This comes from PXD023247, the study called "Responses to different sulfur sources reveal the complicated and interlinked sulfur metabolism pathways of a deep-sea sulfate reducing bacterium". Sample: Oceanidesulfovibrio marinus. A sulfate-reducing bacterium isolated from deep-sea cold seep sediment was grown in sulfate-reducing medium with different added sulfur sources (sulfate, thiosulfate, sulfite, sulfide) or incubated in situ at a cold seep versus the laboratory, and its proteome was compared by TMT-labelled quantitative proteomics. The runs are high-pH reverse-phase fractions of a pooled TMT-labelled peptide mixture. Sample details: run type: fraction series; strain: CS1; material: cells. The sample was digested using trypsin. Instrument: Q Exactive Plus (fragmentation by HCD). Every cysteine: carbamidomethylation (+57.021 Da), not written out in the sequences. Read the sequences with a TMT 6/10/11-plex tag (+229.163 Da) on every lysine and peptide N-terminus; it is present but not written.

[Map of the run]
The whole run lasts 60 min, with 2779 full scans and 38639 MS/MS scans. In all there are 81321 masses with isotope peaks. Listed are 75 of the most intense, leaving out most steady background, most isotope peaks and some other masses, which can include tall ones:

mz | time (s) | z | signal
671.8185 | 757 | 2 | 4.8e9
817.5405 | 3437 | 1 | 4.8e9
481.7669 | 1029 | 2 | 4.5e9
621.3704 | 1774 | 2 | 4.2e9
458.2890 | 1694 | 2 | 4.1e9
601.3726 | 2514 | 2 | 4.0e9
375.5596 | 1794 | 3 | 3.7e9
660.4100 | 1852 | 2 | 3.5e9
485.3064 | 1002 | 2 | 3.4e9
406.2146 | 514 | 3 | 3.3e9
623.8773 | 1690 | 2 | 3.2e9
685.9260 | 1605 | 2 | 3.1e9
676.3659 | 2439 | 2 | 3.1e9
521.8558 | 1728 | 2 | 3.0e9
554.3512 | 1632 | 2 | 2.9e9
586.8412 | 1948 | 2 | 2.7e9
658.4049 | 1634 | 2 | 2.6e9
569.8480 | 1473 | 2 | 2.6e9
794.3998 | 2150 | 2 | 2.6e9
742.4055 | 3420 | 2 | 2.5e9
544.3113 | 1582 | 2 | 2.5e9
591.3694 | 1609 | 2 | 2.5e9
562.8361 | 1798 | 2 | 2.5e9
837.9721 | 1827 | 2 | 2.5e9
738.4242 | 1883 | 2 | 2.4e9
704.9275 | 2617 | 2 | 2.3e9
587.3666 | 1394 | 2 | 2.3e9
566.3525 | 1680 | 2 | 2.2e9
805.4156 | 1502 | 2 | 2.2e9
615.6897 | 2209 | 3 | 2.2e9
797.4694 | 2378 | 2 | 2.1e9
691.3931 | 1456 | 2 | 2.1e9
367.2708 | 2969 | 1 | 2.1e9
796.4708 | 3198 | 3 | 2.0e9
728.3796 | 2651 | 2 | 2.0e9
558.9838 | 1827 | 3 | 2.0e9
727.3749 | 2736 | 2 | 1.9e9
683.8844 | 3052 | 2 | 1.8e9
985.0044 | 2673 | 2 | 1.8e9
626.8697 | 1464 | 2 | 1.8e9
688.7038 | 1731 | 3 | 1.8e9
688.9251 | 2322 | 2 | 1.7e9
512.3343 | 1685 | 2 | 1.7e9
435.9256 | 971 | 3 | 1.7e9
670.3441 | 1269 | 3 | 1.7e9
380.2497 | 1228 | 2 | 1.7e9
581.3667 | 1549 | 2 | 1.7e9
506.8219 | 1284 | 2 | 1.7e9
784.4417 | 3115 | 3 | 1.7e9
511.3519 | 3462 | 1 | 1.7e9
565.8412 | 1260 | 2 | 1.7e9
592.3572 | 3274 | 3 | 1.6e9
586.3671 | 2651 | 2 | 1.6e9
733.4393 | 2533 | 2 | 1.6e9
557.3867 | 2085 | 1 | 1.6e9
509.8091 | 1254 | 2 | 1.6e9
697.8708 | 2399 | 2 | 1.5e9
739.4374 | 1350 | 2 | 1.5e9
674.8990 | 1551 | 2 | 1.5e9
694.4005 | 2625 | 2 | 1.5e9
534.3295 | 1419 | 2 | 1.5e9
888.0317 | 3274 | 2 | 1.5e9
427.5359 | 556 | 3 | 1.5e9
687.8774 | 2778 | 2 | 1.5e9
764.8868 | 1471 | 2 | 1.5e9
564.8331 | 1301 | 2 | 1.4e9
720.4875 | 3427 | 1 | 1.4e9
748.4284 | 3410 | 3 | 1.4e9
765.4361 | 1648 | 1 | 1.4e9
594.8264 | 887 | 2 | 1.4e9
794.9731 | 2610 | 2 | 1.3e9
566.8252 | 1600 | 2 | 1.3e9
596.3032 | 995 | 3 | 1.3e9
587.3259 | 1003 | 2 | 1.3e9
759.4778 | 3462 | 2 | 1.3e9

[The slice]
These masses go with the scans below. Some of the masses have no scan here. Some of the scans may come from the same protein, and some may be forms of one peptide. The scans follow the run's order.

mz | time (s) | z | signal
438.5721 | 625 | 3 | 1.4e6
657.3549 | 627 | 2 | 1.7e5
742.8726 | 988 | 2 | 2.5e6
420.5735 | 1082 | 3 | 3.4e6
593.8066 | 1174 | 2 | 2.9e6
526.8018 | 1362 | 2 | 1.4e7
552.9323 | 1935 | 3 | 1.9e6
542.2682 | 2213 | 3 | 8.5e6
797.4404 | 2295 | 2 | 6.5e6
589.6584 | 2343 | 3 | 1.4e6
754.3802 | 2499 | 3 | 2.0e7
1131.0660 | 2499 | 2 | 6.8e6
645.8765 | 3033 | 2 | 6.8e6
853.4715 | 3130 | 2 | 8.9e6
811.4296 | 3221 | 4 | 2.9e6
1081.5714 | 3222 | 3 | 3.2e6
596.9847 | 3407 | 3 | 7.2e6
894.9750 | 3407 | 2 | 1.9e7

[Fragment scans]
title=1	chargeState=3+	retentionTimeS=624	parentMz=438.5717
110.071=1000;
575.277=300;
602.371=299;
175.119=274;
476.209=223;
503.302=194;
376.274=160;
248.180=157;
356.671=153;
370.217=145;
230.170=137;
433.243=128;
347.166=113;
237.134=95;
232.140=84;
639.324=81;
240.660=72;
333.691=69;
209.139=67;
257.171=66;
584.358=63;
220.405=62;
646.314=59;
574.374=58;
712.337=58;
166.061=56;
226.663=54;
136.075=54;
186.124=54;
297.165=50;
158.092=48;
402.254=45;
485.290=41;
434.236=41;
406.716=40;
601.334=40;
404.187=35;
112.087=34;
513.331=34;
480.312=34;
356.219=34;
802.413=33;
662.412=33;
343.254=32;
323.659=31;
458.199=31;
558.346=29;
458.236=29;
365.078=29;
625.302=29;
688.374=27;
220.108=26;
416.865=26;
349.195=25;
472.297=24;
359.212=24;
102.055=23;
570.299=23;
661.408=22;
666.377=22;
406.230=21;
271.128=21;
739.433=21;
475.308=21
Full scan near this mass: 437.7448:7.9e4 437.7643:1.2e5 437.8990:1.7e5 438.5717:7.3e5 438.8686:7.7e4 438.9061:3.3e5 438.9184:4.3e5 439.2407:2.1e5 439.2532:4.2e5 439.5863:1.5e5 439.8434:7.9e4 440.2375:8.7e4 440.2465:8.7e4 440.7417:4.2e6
Top hit: TATVHVEGDR
Reliability: 0.99
Competing matches: -
Protein: Xanthine dehydrogenase family protein molybdopterin-binding subunit (E8L03_01730, A0ABX6NAW0)
Assignments:
ion	m/z
Imm-H	110.07
y5+	575.28
b4+	602.37
y1+	175.12
y4+	476.21
b3+	503.30
y6++	356.67
b5++	370.22
cleaved tag	230.17
y3+	347.17
internal-VH	237.13
internal-VH-CO	209.14
b4-H2O+	584.36
a4+	574.37
y6+	712.34
y1-NH3+	158.09
b2+	402.25
b3-H2O+	485.29
Imm-R-NH3	112.09
y4-H2O+	458.20
Imm-E	102.06
b9++	570.30
b5+	739.43
a3+	475.31

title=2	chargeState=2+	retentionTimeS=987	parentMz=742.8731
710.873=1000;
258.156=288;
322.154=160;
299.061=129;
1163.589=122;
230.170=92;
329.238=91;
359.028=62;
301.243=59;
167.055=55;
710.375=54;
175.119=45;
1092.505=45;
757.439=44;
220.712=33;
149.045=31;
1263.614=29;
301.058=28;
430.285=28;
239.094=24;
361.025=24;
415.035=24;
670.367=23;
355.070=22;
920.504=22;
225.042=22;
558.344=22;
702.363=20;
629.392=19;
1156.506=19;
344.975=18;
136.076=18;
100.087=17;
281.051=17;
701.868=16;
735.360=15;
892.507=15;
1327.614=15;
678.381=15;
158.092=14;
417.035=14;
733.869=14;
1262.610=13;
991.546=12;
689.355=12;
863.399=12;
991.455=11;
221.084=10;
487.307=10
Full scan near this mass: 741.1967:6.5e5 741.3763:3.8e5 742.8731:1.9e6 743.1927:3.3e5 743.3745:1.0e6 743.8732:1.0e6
Top hit: VTGAAQYAGDM[Oxidation]R
Reliability: 0.99
Competing matches: -
Protein: Xanthine dehydrogenase family protein molybdopterin-binding subunit (E8L03_01730, A0ABX6NAW0)
Assignments:
ion	m/z
prec-CH4SO++	710.87
y2-CH4SO+	258.16
y2+	322.15
b10+	1163.59
cleaved tag	230.17
b1+	329.24
a1+	301.24
y1+	175.12
y11-CH4SO+	1092.51
b6+	757.44
b2+	430.29
b7+	920.50
b4+	558.34
y11+	1156.51
Imm-Y	136.08
a7+	892.51
y1-NH3+	158.09
prec-H2O++	733.87
b8+	991.55
y8-CH4SO+	863.40
y10-CH4SO+	991.46
b3+	487.31

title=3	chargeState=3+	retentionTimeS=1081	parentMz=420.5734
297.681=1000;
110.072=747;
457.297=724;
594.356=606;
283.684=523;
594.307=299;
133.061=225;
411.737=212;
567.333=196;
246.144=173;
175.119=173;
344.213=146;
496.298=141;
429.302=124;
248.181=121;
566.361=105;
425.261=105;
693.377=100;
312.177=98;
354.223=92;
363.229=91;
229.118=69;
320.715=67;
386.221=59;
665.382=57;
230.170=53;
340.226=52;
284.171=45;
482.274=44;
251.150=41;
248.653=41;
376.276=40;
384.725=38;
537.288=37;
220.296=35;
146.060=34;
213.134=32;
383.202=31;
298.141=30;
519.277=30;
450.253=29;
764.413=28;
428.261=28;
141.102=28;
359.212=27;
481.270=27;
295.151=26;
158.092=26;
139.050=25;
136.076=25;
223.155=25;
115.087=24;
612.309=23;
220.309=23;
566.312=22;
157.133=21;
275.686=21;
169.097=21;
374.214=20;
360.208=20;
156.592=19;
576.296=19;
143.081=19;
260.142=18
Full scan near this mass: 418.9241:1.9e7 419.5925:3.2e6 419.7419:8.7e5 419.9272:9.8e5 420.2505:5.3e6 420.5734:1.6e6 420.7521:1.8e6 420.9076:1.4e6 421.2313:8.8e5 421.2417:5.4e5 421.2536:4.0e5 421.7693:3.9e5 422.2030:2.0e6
Top hit: GYSGVAALHR
Reliability: 0.99
Competing matches: -
Protein: Exodeoxyribonuclease III (xth, A0A6P1ZCX0)
Assignments:
ion	m/z
Imm-H	110.07
b4+	594.31
y5+	567.33
y1+	175.12
y4+	496.30
y3+	425.26
b5+	693.38
y2+	312.18
a5+	665.38
cleaved tag	230.17
y5++	284.17
y4++	248.65
b3+	537.29
y3++	213.13
b3-H2O+	519.28
b2+	450.25
b6+	764.41
y2-NH3+	295.15
y1-NH3+	158.09
Imm-Y	136.08
a4+	566.31
y2++	156.59
b4-H2O+	576.30

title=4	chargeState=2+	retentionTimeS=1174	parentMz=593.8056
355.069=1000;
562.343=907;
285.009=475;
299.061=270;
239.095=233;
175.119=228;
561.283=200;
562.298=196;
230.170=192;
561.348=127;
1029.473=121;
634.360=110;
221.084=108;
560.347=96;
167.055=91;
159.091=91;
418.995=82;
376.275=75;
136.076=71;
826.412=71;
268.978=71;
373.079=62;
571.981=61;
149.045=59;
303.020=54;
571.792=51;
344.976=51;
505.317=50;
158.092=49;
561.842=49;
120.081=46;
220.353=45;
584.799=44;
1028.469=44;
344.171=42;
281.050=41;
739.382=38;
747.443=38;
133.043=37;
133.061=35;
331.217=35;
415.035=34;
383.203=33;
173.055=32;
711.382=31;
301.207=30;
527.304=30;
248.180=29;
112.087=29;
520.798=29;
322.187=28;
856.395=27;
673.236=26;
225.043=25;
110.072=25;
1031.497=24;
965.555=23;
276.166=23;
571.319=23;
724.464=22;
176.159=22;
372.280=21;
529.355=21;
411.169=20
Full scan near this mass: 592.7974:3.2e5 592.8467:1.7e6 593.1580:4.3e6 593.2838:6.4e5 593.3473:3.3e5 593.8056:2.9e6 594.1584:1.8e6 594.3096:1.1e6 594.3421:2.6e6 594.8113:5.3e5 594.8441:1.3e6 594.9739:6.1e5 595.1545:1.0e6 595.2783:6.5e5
Top hit: TTSYGSWR
Reliability: 0.90
Competing matches: -
Protein: Xanthine dehydrogenase family protein molybdopterin-binding subunit (E8L03_01730, A0ABX6NAW0)
Assignments:
ion	m/z
y1+	175.12
cleaved tag	230.17
Imm-W	159.09
Imm-Y	136.08
b6+	826.41
y1-NH3+	158.09
prec-H2O++	584.80
y2-NH3+	344.17
b5+	739.38
b1+	331.22
a5+	711.38
Imm-R-NH3	112.09
y7+	856.40

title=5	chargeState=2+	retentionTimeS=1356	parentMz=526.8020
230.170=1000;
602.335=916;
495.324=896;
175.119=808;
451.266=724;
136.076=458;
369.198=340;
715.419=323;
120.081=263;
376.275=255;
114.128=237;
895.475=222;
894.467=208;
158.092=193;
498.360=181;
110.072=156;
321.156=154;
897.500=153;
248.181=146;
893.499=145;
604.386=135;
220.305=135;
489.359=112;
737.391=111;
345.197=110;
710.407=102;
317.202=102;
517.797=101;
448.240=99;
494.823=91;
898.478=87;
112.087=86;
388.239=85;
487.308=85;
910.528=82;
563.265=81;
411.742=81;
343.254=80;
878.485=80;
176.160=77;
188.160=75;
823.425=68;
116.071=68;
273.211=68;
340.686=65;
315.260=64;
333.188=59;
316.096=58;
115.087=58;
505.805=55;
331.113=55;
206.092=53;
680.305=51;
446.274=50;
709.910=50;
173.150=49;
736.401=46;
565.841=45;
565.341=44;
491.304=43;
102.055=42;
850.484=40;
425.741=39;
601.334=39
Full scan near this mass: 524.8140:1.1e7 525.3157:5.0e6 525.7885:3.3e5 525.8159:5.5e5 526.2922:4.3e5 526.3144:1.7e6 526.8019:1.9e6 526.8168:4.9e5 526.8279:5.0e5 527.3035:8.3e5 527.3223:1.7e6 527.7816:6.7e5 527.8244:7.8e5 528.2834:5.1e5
Top hit: SAVDLYR
Reliability: 0.99
Competing matches: -
Protein: Uncharacterized protein (DQK91_05610, A0A6P1ZL07)
Assignments:
ion	m/z
cleaved tag	230.17
b4+	602.34
y1+	175.12
y3+	451.27
Imm-Y	136.08
b5+	715.42
y1-NH3+	158.09
y2-NH3+	321.16
b1+	317.20
prec-H2O++	517.80
Imm-R-NH3	112.09
b2+	388.24
b3+	487.31
b6+	878.49
y5++	333.19
y6+	736.40
a6+	850.48

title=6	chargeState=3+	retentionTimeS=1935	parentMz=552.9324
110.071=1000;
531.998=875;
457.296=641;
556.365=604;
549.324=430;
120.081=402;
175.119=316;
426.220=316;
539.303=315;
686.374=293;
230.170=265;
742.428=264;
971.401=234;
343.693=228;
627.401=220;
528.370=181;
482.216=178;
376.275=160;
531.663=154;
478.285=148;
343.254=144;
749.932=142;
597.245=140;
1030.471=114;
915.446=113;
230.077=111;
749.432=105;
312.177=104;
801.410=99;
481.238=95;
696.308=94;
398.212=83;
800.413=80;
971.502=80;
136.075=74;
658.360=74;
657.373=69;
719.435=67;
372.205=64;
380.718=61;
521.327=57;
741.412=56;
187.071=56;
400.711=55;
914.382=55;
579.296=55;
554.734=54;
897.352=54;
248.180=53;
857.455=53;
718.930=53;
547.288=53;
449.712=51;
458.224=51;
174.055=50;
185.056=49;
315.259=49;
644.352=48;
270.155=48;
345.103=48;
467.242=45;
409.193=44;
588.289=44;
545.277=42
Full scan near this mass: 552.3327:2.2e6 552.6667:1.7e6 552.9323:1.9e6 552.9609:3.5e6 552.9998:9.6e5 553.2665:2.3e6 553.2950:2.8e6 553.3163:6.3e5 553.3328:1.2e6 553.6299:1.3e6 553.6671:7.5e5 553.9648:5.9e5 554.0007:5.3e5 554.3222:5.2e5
Top hit: FTAHGW[Dioxidation]VDCFR
Reliability: 0.90
Competing matches: -
Protein: Exodeoxyribonuclease III (xth, A0A6P1ZCX0)
Assignments:
ion	m/z
Imm-H	110.07
b3+	549.32
Imm-F	120.08
y1+	175.12
b4+	686.37
cleaved tag	230.17
y7+	971.40
b4++	343.69
y3+	482.22
b2+	478.29
y4+	597.25
b6++	481.24
y5+	696.31
b5++	372.21
a3+	521.33
y6+	914.38
y8++	554.73
y6-NH3+	897.35
b8++	588.29

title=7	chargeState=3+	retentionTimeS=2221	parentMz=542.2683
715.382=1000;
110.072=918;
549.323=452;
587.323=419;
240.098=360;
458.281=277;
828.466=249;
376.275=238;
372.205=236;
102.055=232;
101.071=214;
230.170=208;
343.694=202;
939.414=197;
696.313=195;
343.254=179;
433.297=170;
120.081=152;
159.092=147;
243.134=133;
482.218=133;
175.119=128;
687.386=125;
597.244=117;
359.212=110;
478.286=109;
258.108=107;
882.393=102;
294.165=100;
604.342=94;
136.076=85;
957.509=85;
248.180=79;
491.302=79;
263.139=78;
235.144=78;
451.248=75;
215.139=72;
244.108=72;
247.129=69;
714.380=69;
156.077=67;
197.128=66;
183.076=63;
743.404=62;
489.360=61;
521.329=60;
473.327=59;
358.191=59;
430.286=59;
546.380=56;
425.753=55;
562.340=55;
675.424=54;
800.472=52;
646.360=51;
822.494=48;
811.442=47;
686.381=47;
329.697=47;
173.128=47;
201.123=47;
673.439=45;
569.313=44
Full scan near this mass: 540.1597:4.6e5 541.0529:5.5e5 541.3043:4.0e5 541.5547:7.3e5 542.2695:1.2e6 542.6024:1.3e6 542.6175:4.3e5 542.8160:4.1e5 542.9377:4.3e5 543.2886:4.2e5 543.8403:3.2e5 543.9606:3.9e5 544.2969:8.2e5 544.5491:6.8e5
Against scan 6, this peptide measures about 31.99 Da lighter. Shared peaks include that scan's b3+, b4+, b4++, b5++, y1+, y3+, y4+ and y5+. Shifted by that mass: scan 6's y6+ to 882.39, y7+ to 939.41.
Top hit: FTAHGWVDCFR
Reliability: 0.99
Competing matches: -
Protein: Exodeoxyribonuclease III (xth, A0A6P1ZCX0)
Assignments:
ion	m/z
Imm-H	110.07
b3+	549.32
b5++	372.21
cleaved tag	230.17
b4++	343.69
y7+	939.41
y5+	696.31
Imm-F	120.08
Imm-W	159.09
y3+	482.22
y1+	175.12
y4+	597.24
b2+	478.29
y6+	882.39
b5+	743.40
a3+	521.33
b4+	686.38

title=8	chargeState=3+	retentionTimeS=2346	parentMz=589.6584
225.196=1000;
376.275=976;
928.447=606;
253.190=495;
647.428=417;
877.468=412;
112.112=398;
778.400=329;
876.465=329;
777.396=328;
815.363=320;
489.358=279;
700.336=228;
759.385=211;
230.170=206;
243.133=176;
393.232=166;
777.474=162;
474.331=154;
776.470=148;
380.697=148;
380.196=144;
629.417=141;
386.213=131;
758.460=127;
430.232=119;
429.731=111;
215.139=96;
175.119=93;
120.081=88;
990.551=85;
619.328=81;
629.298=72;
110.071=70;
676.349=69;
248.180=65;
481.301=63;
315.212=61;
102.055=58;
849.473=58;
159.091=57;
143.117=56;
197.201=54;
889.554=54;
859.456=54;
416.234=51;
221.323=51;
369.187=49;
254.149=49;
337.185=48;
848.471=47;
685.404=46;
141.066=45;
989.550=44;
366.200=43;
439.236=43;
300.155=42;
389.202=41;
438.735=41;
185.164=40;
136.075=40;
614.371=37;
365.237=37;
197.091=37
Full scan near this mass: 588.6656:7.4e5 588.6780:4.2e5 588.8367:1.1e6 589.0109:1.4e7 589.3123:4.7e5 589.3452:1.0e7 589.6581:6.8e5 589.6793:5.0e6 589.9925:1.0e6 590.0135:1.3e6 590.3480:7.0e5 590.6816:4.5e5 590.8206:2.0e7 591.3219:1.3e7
Top hit: ELAAALGLGHVDTDR
Reliability: 0.55
Competing matches: other, probability 0.45
Protein: Shikimate kinase (aroK, A0A6P1ZQM2), if the peptide is right
Assignments:
ion	m/z
cleaved tag	230.17
y1+	175.12
Imm-H	110.07
Imm-E	102.06
b5+	685.40
b4+	614.37

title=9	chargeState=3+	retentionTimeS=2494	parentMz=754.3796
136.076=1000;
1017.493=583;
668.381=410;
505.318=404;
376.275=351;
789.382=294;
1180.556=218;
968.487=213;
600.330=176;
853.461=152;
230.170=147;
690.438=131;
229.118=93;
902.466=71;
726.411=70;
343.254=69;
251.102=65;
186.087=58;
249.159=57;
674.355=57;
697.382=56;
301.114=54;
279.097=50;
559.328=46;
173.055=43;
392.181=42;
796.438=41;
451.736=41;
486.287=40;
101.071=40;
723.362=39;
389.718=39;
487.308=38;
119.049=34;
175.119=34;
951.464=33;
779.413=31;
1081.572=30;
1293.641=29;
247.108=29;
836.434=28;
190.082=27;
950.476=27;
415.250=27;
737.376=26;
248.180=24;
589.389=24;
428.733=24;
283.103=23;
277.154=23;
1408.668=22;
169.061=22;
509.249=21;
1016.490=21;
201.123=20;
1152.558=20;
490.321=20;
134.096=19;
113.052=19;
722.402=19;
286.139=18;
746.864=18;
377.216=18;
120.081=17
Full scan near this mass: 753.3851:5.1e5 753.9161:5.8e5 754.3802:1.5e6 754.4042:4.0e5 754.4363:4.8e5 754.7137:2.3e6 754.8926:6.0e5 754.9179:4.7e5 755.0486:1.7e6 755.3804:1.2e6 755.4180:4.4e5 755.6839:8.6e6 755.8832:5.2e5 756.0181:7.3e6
Top hit: LTDDDIDYIDGQYEK
Reliability: 0.99
Competing matches: -
Protein: CsbD family protein (DQK91_05600, A0A6P1ZHT1)
Assignments:
ion	m/z
Imm-Y	136.08
b7+	1017.49
y3+	668.38
y2+	505.32
y1+	376.28
b5+	789.38
b8+	1180.56
y6+	968.49
y5+	853.46
cleaved tag	230.17
internal-DI	229.12
b6+	902.47
b1+	343.25
internal-DY-CO	251.10
internal-GQ	186.09
internal-YI-CO	249.16
b4+	674.36
internal-DGQ	301.11
internal-DY	279.10
b3+	559.33
internal-DG	173.06
internal-IDY	392.18
y4+	796.44
Imm-Q	101.07
y4-H2O++	389.72
y2-H2O+	487.31
y6-NH3+	951.46
y4-NH3+	779.41
y7+	1081.57
b9+	1293.64
y5-NH3+	836.43
y6-H2O+	950.48
internal-YI	277.15
b10+	1408.67
internal-DI-CO	201.12
a8+	1152.56
internal-IDG	286.14

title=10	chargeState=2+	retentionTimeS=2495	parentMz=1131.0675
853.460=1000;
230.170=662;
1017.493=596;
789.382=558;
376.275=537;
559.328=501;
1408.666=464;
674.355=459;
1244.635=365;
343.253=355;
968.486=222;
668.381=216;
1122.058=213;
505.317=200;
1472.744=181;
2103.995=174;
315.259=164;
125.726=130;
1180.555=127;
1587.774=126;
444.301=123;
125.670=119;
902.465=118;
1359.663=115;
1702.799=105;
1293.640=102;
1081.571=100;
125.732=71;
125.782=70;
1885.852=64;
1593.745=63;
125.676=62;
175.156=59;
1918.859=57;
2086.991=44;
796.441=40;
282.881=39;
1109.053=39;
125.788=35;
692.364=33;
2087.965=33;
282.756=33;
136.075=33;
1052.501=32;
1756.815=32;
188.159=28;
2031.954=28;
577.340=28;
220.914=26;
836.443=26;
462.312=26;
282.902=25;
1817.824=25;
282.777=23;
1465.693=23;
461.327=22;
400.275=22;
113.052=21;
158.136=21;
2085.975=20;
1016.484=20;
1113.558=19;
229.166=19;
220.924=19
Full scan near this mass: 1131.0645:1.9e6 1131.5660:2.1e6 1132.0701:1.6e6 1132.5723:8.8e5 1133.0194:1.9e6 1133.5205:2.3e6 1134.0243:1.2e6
The same neutral mass as scan 9, at another charge and at about the same time. Shared peaks include scan 9's b10+, y1+, y2+, y3+, y4+, y5+, y6+ and y7+.
Top hit: LTDDDIDYIDGQYEK
Reliability: 0.99
Competing matches: -
Protein: CsbD family protein (DQK91_05600, A0A6P1ZHT1)
Assignments:
ion	m/z
y5+	853.46
cleaved tag	230.17
b7+	1017.49
b5+	789.38
y1+	376.28
b3+	559.33
b10+	1408.67
b4+	674.36
y8+	1244.64
b1+	343.25
y6+	968.49
y3+	668.38
prec-H2O++	1122.06
y2+	505.32
y10+	1472.74
a1+	315.26
b8+	1180.56
y11+	1587.77
b2+	444.30
b6+	902.47
y9+	1359.66
y12+	1702.80
b9+	1293.64
y7+	1081.57
b14+	1885.85
b12+	1593.75
y14+	1918.86
y4+	796.44
Imm-Y	136.08
b13+	1756.82
y13+	1817.82
b11+	1465.69

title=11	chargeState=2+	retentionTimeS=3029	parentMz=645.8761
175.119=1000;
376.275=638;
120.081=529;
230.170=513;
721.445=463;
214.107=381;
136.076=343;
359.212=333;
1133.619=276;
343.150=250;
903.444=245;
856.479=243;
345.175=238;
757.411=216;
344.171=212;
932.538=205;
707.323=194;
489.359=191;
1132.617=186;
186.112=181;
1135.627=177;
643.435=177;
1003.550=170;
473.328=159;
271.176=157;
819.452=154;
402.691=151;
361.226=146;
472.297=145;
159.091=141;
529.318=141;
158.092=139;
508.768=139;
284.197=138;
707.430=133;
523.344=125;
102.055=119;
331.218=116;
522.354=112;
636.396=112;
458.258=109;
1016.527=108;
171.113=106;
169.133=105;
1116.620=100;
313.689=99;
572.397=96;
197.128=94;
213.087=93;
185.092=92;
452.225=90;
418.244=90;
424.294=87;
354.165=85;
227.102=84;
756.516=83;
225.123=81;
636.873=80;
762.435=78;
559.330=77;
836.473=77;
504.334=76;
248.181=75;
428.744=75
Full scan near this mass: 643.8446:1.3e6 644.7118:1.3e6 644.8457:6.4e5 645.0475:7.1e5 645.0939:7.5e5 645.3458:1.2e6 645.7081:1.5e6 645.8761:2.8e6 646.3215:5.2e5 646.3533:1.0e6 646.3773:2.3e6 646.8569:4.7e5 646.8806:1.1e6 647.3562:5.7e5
Top hit: ELGPMVFLR
Reliability: 0.99
Competing matches: -
Protein: Shikimate kinase (aroK, A0A6P1ZQM2)
Assignments:
ion	m/z
y1+	175.12
Imm-F	120.08
cleaved tag	230.17
b1+	359.21
b6+	856.48
b5+	757.41
y8+	932.54
b7+	1003.55
y2-NH3+	271.18
y7+	819.45
b2+	472.30
b3+	529.32
y1-NH3+	158.09
Imm-E	102.06
a1+	331.22
y8-NH3++	458.26
y3-NH3+	418.24
prec-H2O++	636.87
y6+	762.44

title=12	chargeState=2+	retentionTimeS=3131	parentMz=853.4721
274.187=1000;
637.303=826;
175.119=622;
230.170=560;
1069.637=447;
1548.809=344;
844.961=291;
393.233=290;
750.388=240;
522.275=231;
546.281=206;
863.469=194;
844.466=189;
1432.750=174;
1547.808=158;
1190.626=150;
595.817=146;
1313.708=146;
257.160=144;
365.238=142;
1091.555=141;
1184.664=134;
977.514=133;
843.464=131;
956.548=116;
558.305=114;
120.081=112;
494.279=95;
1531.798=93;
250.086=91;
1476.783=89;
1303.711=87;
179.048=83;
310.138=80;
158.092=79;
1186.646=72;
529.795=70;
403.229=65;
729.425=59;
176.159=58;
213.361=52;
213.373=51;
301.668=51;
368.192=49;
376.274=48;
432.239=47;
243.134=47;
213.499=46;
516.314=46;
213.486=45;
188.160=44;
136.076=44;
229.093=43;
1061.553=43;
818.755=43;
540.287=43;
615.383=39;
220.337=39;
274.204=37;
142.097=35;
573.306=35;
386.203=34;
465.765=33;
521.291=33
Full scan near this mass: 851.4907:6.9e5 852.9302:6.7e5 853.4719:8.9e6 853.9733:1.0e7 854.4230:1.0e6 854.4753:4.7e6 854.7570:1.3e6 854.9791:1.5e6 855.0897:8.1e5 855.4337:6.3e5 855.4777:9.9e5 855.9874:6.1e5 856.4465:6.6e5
Top hit: YEDLLNNVLEVR
Reliability: 0.99
Competing matches: -
Protein: histidine kinase (DQK91_17840, A0A6P1ZEA3)
Assignments:
ion	m/z
y2+	274.19
b3+	637.30
y1+	175.12
cleaved tag	230.17
y9+	1069.64
prec-NH3++	844.96
b1+	393.23
b4+	750.39
b2+	522.28
b5+	863.47
prec-H2O++	844.47
b10+	1432.75
b8+	1190.63
y11+	1313.71
y2-NH3+	257.16
a1+	365.24
b7+	1091.56
y10+	1184.66
b6+	977.51
y7+	843.46
y8+	956.55
a2+	494.28
b9+	1303.71
y1-NH3+	158.09
y3+	403.23
y6+	729.43
internal-LE	243.13
y4+	516.31
Imm-Y	136.08
internal-NN	229.09
y5+	615.38
y3-NH3+	386.20

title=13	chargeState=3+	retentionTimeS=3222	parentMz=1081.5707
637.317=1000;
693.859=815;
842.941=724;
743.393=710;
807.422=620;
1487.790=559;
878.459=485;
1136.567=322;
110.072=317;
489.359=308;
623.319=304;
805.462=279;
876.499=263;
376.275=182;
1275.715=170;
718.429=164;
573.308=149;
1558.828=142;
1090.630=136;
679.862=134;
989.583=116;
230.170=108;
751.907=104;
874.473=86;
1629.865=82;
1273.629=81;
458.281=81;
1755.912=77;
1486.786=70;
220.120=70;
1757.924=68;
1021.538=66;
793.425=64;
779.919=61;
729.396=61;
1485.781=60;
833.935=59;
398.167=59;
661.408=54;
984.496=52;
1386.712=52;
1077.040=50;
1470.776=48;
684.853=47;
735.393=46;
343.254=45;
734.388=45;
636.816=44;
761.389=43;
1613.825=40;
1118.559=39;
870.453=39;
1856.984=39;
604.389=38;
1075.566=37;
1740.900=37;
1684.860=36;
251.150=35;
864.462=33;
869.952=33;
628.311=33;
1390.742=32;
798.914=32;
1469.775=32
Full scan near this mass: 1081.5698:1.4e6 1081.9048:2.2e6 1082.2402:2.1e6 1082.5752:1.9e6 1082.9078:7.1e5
Top hit: LDDTSIFDHLVQAAPDGQTLASGGDLK
Reliability: 0.99
Competing matches: -
Protein: Xanthine dehydrogenase family protein molybdopterin-binding subunit (E8L03_01730, A0ABX6NAW0)
Assignments:
ion	m/z
b9++	637.32
b10++	693.86
b13++	842.94
b11++	743.39
b12++	807.42
y13+	1487.79
b14++	878.46
b8+	1136.57
Imm-H	110.07
y2+	489.36
y6+	805.46
y7+	876.50
y1+	376.28
y11+	1275.72
y5+	718.43
b3+	573.31
y14+	1558.83
y9+	1090.63
y8+	989.58
cleaved tag	230.17
b6+	874.47
y15+	1629.87
b9+	1273.63
b2+	458.28
b14+	1755.91
b11+ isotope	1486.79
y16+	1757.92
b7+	1021.54
y14++	779.92
b11+	1485.78
b13-H2O++	833.94
internal-PDGQ	398.17
y4+	661.41
b16++	984.50
b10+	1386.71
b18++	1077.04
y13-NH3+	1470.78
b10-H2O++	684.85
y13-H2O++	735.39
b1+	343.25
b11-H2O++	734.39
b5+	761.39
b12+	1613.83
b8-H2O+	1118.56
y16-H2O++	870.45
y17+	1856.98
y3+	604.39
prec-H2O+++	1075.57
y16-NH3+	1740.90
b13+	1684.86
internal-HL	251.15
b14-NH3++	869.95
b9-H2O++	628.31
y12+	1390.74
b12-NH3++	798.91
y13-H2O+	1469.78

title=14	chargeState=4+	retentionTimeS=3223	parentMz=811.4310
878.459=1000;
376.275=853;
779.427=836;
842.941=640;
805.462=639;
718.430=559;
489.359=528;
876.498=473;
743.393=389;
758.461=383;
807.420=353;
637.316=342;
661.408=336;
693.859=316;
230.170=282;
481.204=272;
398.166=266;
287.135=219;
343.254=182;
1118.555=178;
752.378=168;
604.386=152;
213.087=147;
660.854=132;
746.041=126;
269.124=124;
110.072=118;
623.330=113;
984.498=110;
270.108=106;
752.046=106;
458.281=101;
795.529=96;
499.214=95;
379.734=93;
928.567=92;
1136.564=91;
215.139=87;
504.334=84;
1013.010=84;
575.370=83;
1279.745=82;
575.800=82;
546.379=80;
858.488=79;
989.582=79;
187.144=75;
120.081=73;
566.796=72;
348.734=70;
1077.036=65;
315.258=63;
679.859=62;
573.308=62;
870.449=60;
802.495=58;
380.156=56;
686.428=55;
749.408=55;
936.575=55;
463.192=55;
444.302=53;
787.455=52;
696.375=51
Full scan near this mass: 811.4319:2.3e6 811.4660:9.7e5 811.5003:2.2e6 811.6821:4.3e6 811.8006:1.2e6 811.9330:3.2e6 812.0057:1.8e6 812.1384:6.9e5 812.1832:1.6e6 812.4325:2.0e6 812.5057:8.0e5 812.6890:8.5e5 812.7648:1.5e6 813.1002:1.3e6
Same neutral mass as scan 13, in a different charge state and at about the same time. Recurring here: scan 13's y1+, y2+, y3+, y4+, y5+, y6+, y7+ and y8+.
Top hit: LDDTSIFDHLVQAAPDGQTLASGGDLK
Reliability: 0.99
Competing matches: -
Protein: Xanthine dehydrogenase family protein molybdopterin-binding subunit (E8L03_01730, A0ABX6NAW0)
Assignments:
ion	m/z
b14++	878.46
y1+	376.28
b13++	842.94
y6+	805.46
y5+	718.43
y2+	489.36
y7+	876.50
b11++	743.39
b12++	807.42
b9++	637.32
y4+	661.41
b10++	693.86
cleaved tag	230.17
internal-PDGQ	398.17
internal-GQT	287.14
b1+	343.25
b8-H2O+	1118.56
y3+	604.39
internal-PD	213.09
internal-GQT-H2O	269.12
Imm-H	110.07
b16++	984.50
internal-PDG	270.11
b2+	458.28
internal-PDGQT	499.21
b8+	1136.56
internal-TL	215.14
b17++	1013.01
y7-H2O+	858.49
y8+	989.58
internal-TL-CO	187.14
Imm-F	120.08
b18++	1077.04
a1+	315.26
b3+	573.31
y6-H2O+	787.46
Apparently also in the isolation window: ITLETFLAQK, 2+, precursor 811.50. Ions: b2+ 444.30, y2+ 504.33, y3+ 575.37, b4+ 686.43, y6+ 936.58, y9+ 1279.75

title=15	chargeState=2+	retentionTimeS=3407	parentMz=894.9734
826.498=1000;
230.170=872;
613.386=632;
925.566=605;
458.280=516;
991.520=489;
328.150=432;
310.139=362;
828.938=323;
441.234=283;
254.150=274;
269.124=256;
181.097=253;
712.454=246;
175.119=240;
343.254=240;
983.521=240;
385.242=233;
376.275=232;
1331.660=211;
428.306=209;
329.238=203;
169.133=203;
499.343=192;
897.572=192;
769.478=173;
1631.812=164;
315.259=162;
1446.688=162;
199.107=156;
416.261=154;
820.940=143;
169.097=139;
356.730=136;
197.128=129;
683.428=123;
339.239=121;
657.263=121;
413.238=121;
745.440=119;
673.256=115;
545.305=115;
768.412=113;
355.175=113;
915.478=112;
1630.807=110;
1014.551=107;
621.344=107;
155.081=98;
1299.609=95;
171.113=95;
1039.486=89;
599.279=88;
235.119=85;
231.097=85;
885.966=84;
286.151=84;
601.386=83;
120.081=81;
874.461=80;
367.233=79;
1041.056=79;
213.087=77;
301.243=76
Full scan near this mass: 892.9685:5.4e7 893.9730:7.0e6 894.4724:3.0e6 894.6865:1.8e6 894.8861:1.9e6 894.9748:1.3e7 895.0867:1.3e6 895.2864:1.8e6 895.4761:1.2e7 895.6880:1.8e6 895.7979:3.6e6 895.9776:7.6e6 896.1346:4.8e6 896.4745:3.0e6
Top hit: IDYFFVTEELAGR
Reliability: 0.99
Competing matches: -
Protein: Exodeoxyribonuclease III (xth, A0A6P1ZCX0)
Assignments:
ion	m/z
cleaved tag	230.17
b2+	458.28
y1+	175.12
b1+	343.25
y11+	1331.66
a1+	315.26
y12+	1446.69
y4+	416.26
y5+	545.31
b4+	768.41
b5+	915.48
b6+	1014.55
b3+	621.34
prec-H2O++	885.97
y3-NH3+	286.15
Imm-F	120.08
y8+	874.46

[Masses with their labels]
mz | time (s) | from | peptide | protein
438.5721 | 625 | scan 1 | TATVHVEGDR | Xanthine dehydrogenase family protein molybdopterin-binding subunit (A0ABX6NAW0)
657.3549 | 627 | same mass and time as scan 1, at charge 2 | TATVHVEGDR | Xanthine dehydrogenase family protein molybdopterin-binding subunit (A0ABX6NAW0)
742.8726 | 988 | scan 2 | VTGAAQYAGDM[Oxidation]R | Xanthine dehydrogenase family protein molybdopterin-binding subunit (A0ABX6NAW0)
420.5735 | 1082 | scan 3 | GYSGVAALHR | xth
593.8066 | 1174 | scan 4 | TTSYGSWR | Xanthine dehydrogenase family protein molybdopterin-binding subunit (A0ABX6NAW0)
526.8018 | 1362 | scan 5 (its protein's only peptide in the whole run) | SAVDLYR | Uncharacterized protein (A0A6P1ZL07) (rests on one peptide)
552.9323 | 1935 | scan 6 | FTAHGW[Dioxidation]VDCFR | xth
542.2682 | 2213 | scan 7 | FTAHGWVDCFR | xth
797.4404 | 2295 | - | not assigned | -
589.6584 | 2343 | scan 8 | ELAAALGLGHVDTDR (uncertain) | aroK, if the peptide is right
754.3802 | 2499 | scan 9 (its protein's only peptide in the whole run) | LTDDDIDYIDGQYEK | CsbD family protein (A0A6P1ZHT1) (rests on one peptide)
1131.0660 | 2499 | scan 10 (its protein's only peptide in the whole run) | LTDDDIDYIDGQYEK | CsbD family protein (A0A6P1ZHT1) (rests on one peptide)
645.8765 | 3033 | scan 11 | ELGPMVFLR | aroK
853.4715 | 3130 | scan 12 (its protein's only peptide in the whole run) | YEDLLNNVLEVR | histidine kinase (A0A6P1ZEA3) (rests on one peptide)
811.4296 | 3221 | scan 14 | LDDTSIFDHLVQAAPDGQTLASGGDLK | Xanthine dehydrogenase family protein molybdopterin-binding subunit (A0ABX6NAW0)
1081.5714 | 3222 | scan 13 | LDDTSIFDHLVQAAPDGQTLASGGDLK | Xanthine dehydrogenase family protein molybdopterin-binding subunit (A0ABX6NAW0)
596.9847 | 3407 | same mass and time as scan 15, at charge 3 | IDYFFVTEELAGR | xth
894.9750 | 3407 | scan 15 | IDYFFVTEELAGR | xth

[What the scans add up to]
- Scans 1, 2, 4, 13 and 14: 4 peptides of Xanthine dehydrogenase family protein molybdopterin-binding subunit (E8L03_01730, A0ABX6NAW0). These scans cover residues 273-284, 355-381, 409-418 and 539-546 of its 773 residues.
- Scans 3, 6, 7 and 15: 3 peptides of Exodeoxyribonuclease III (xth, A0A6P1ZCX0). These scans cover residues 68-77, 184-194 and 221-233 of its 259 residues.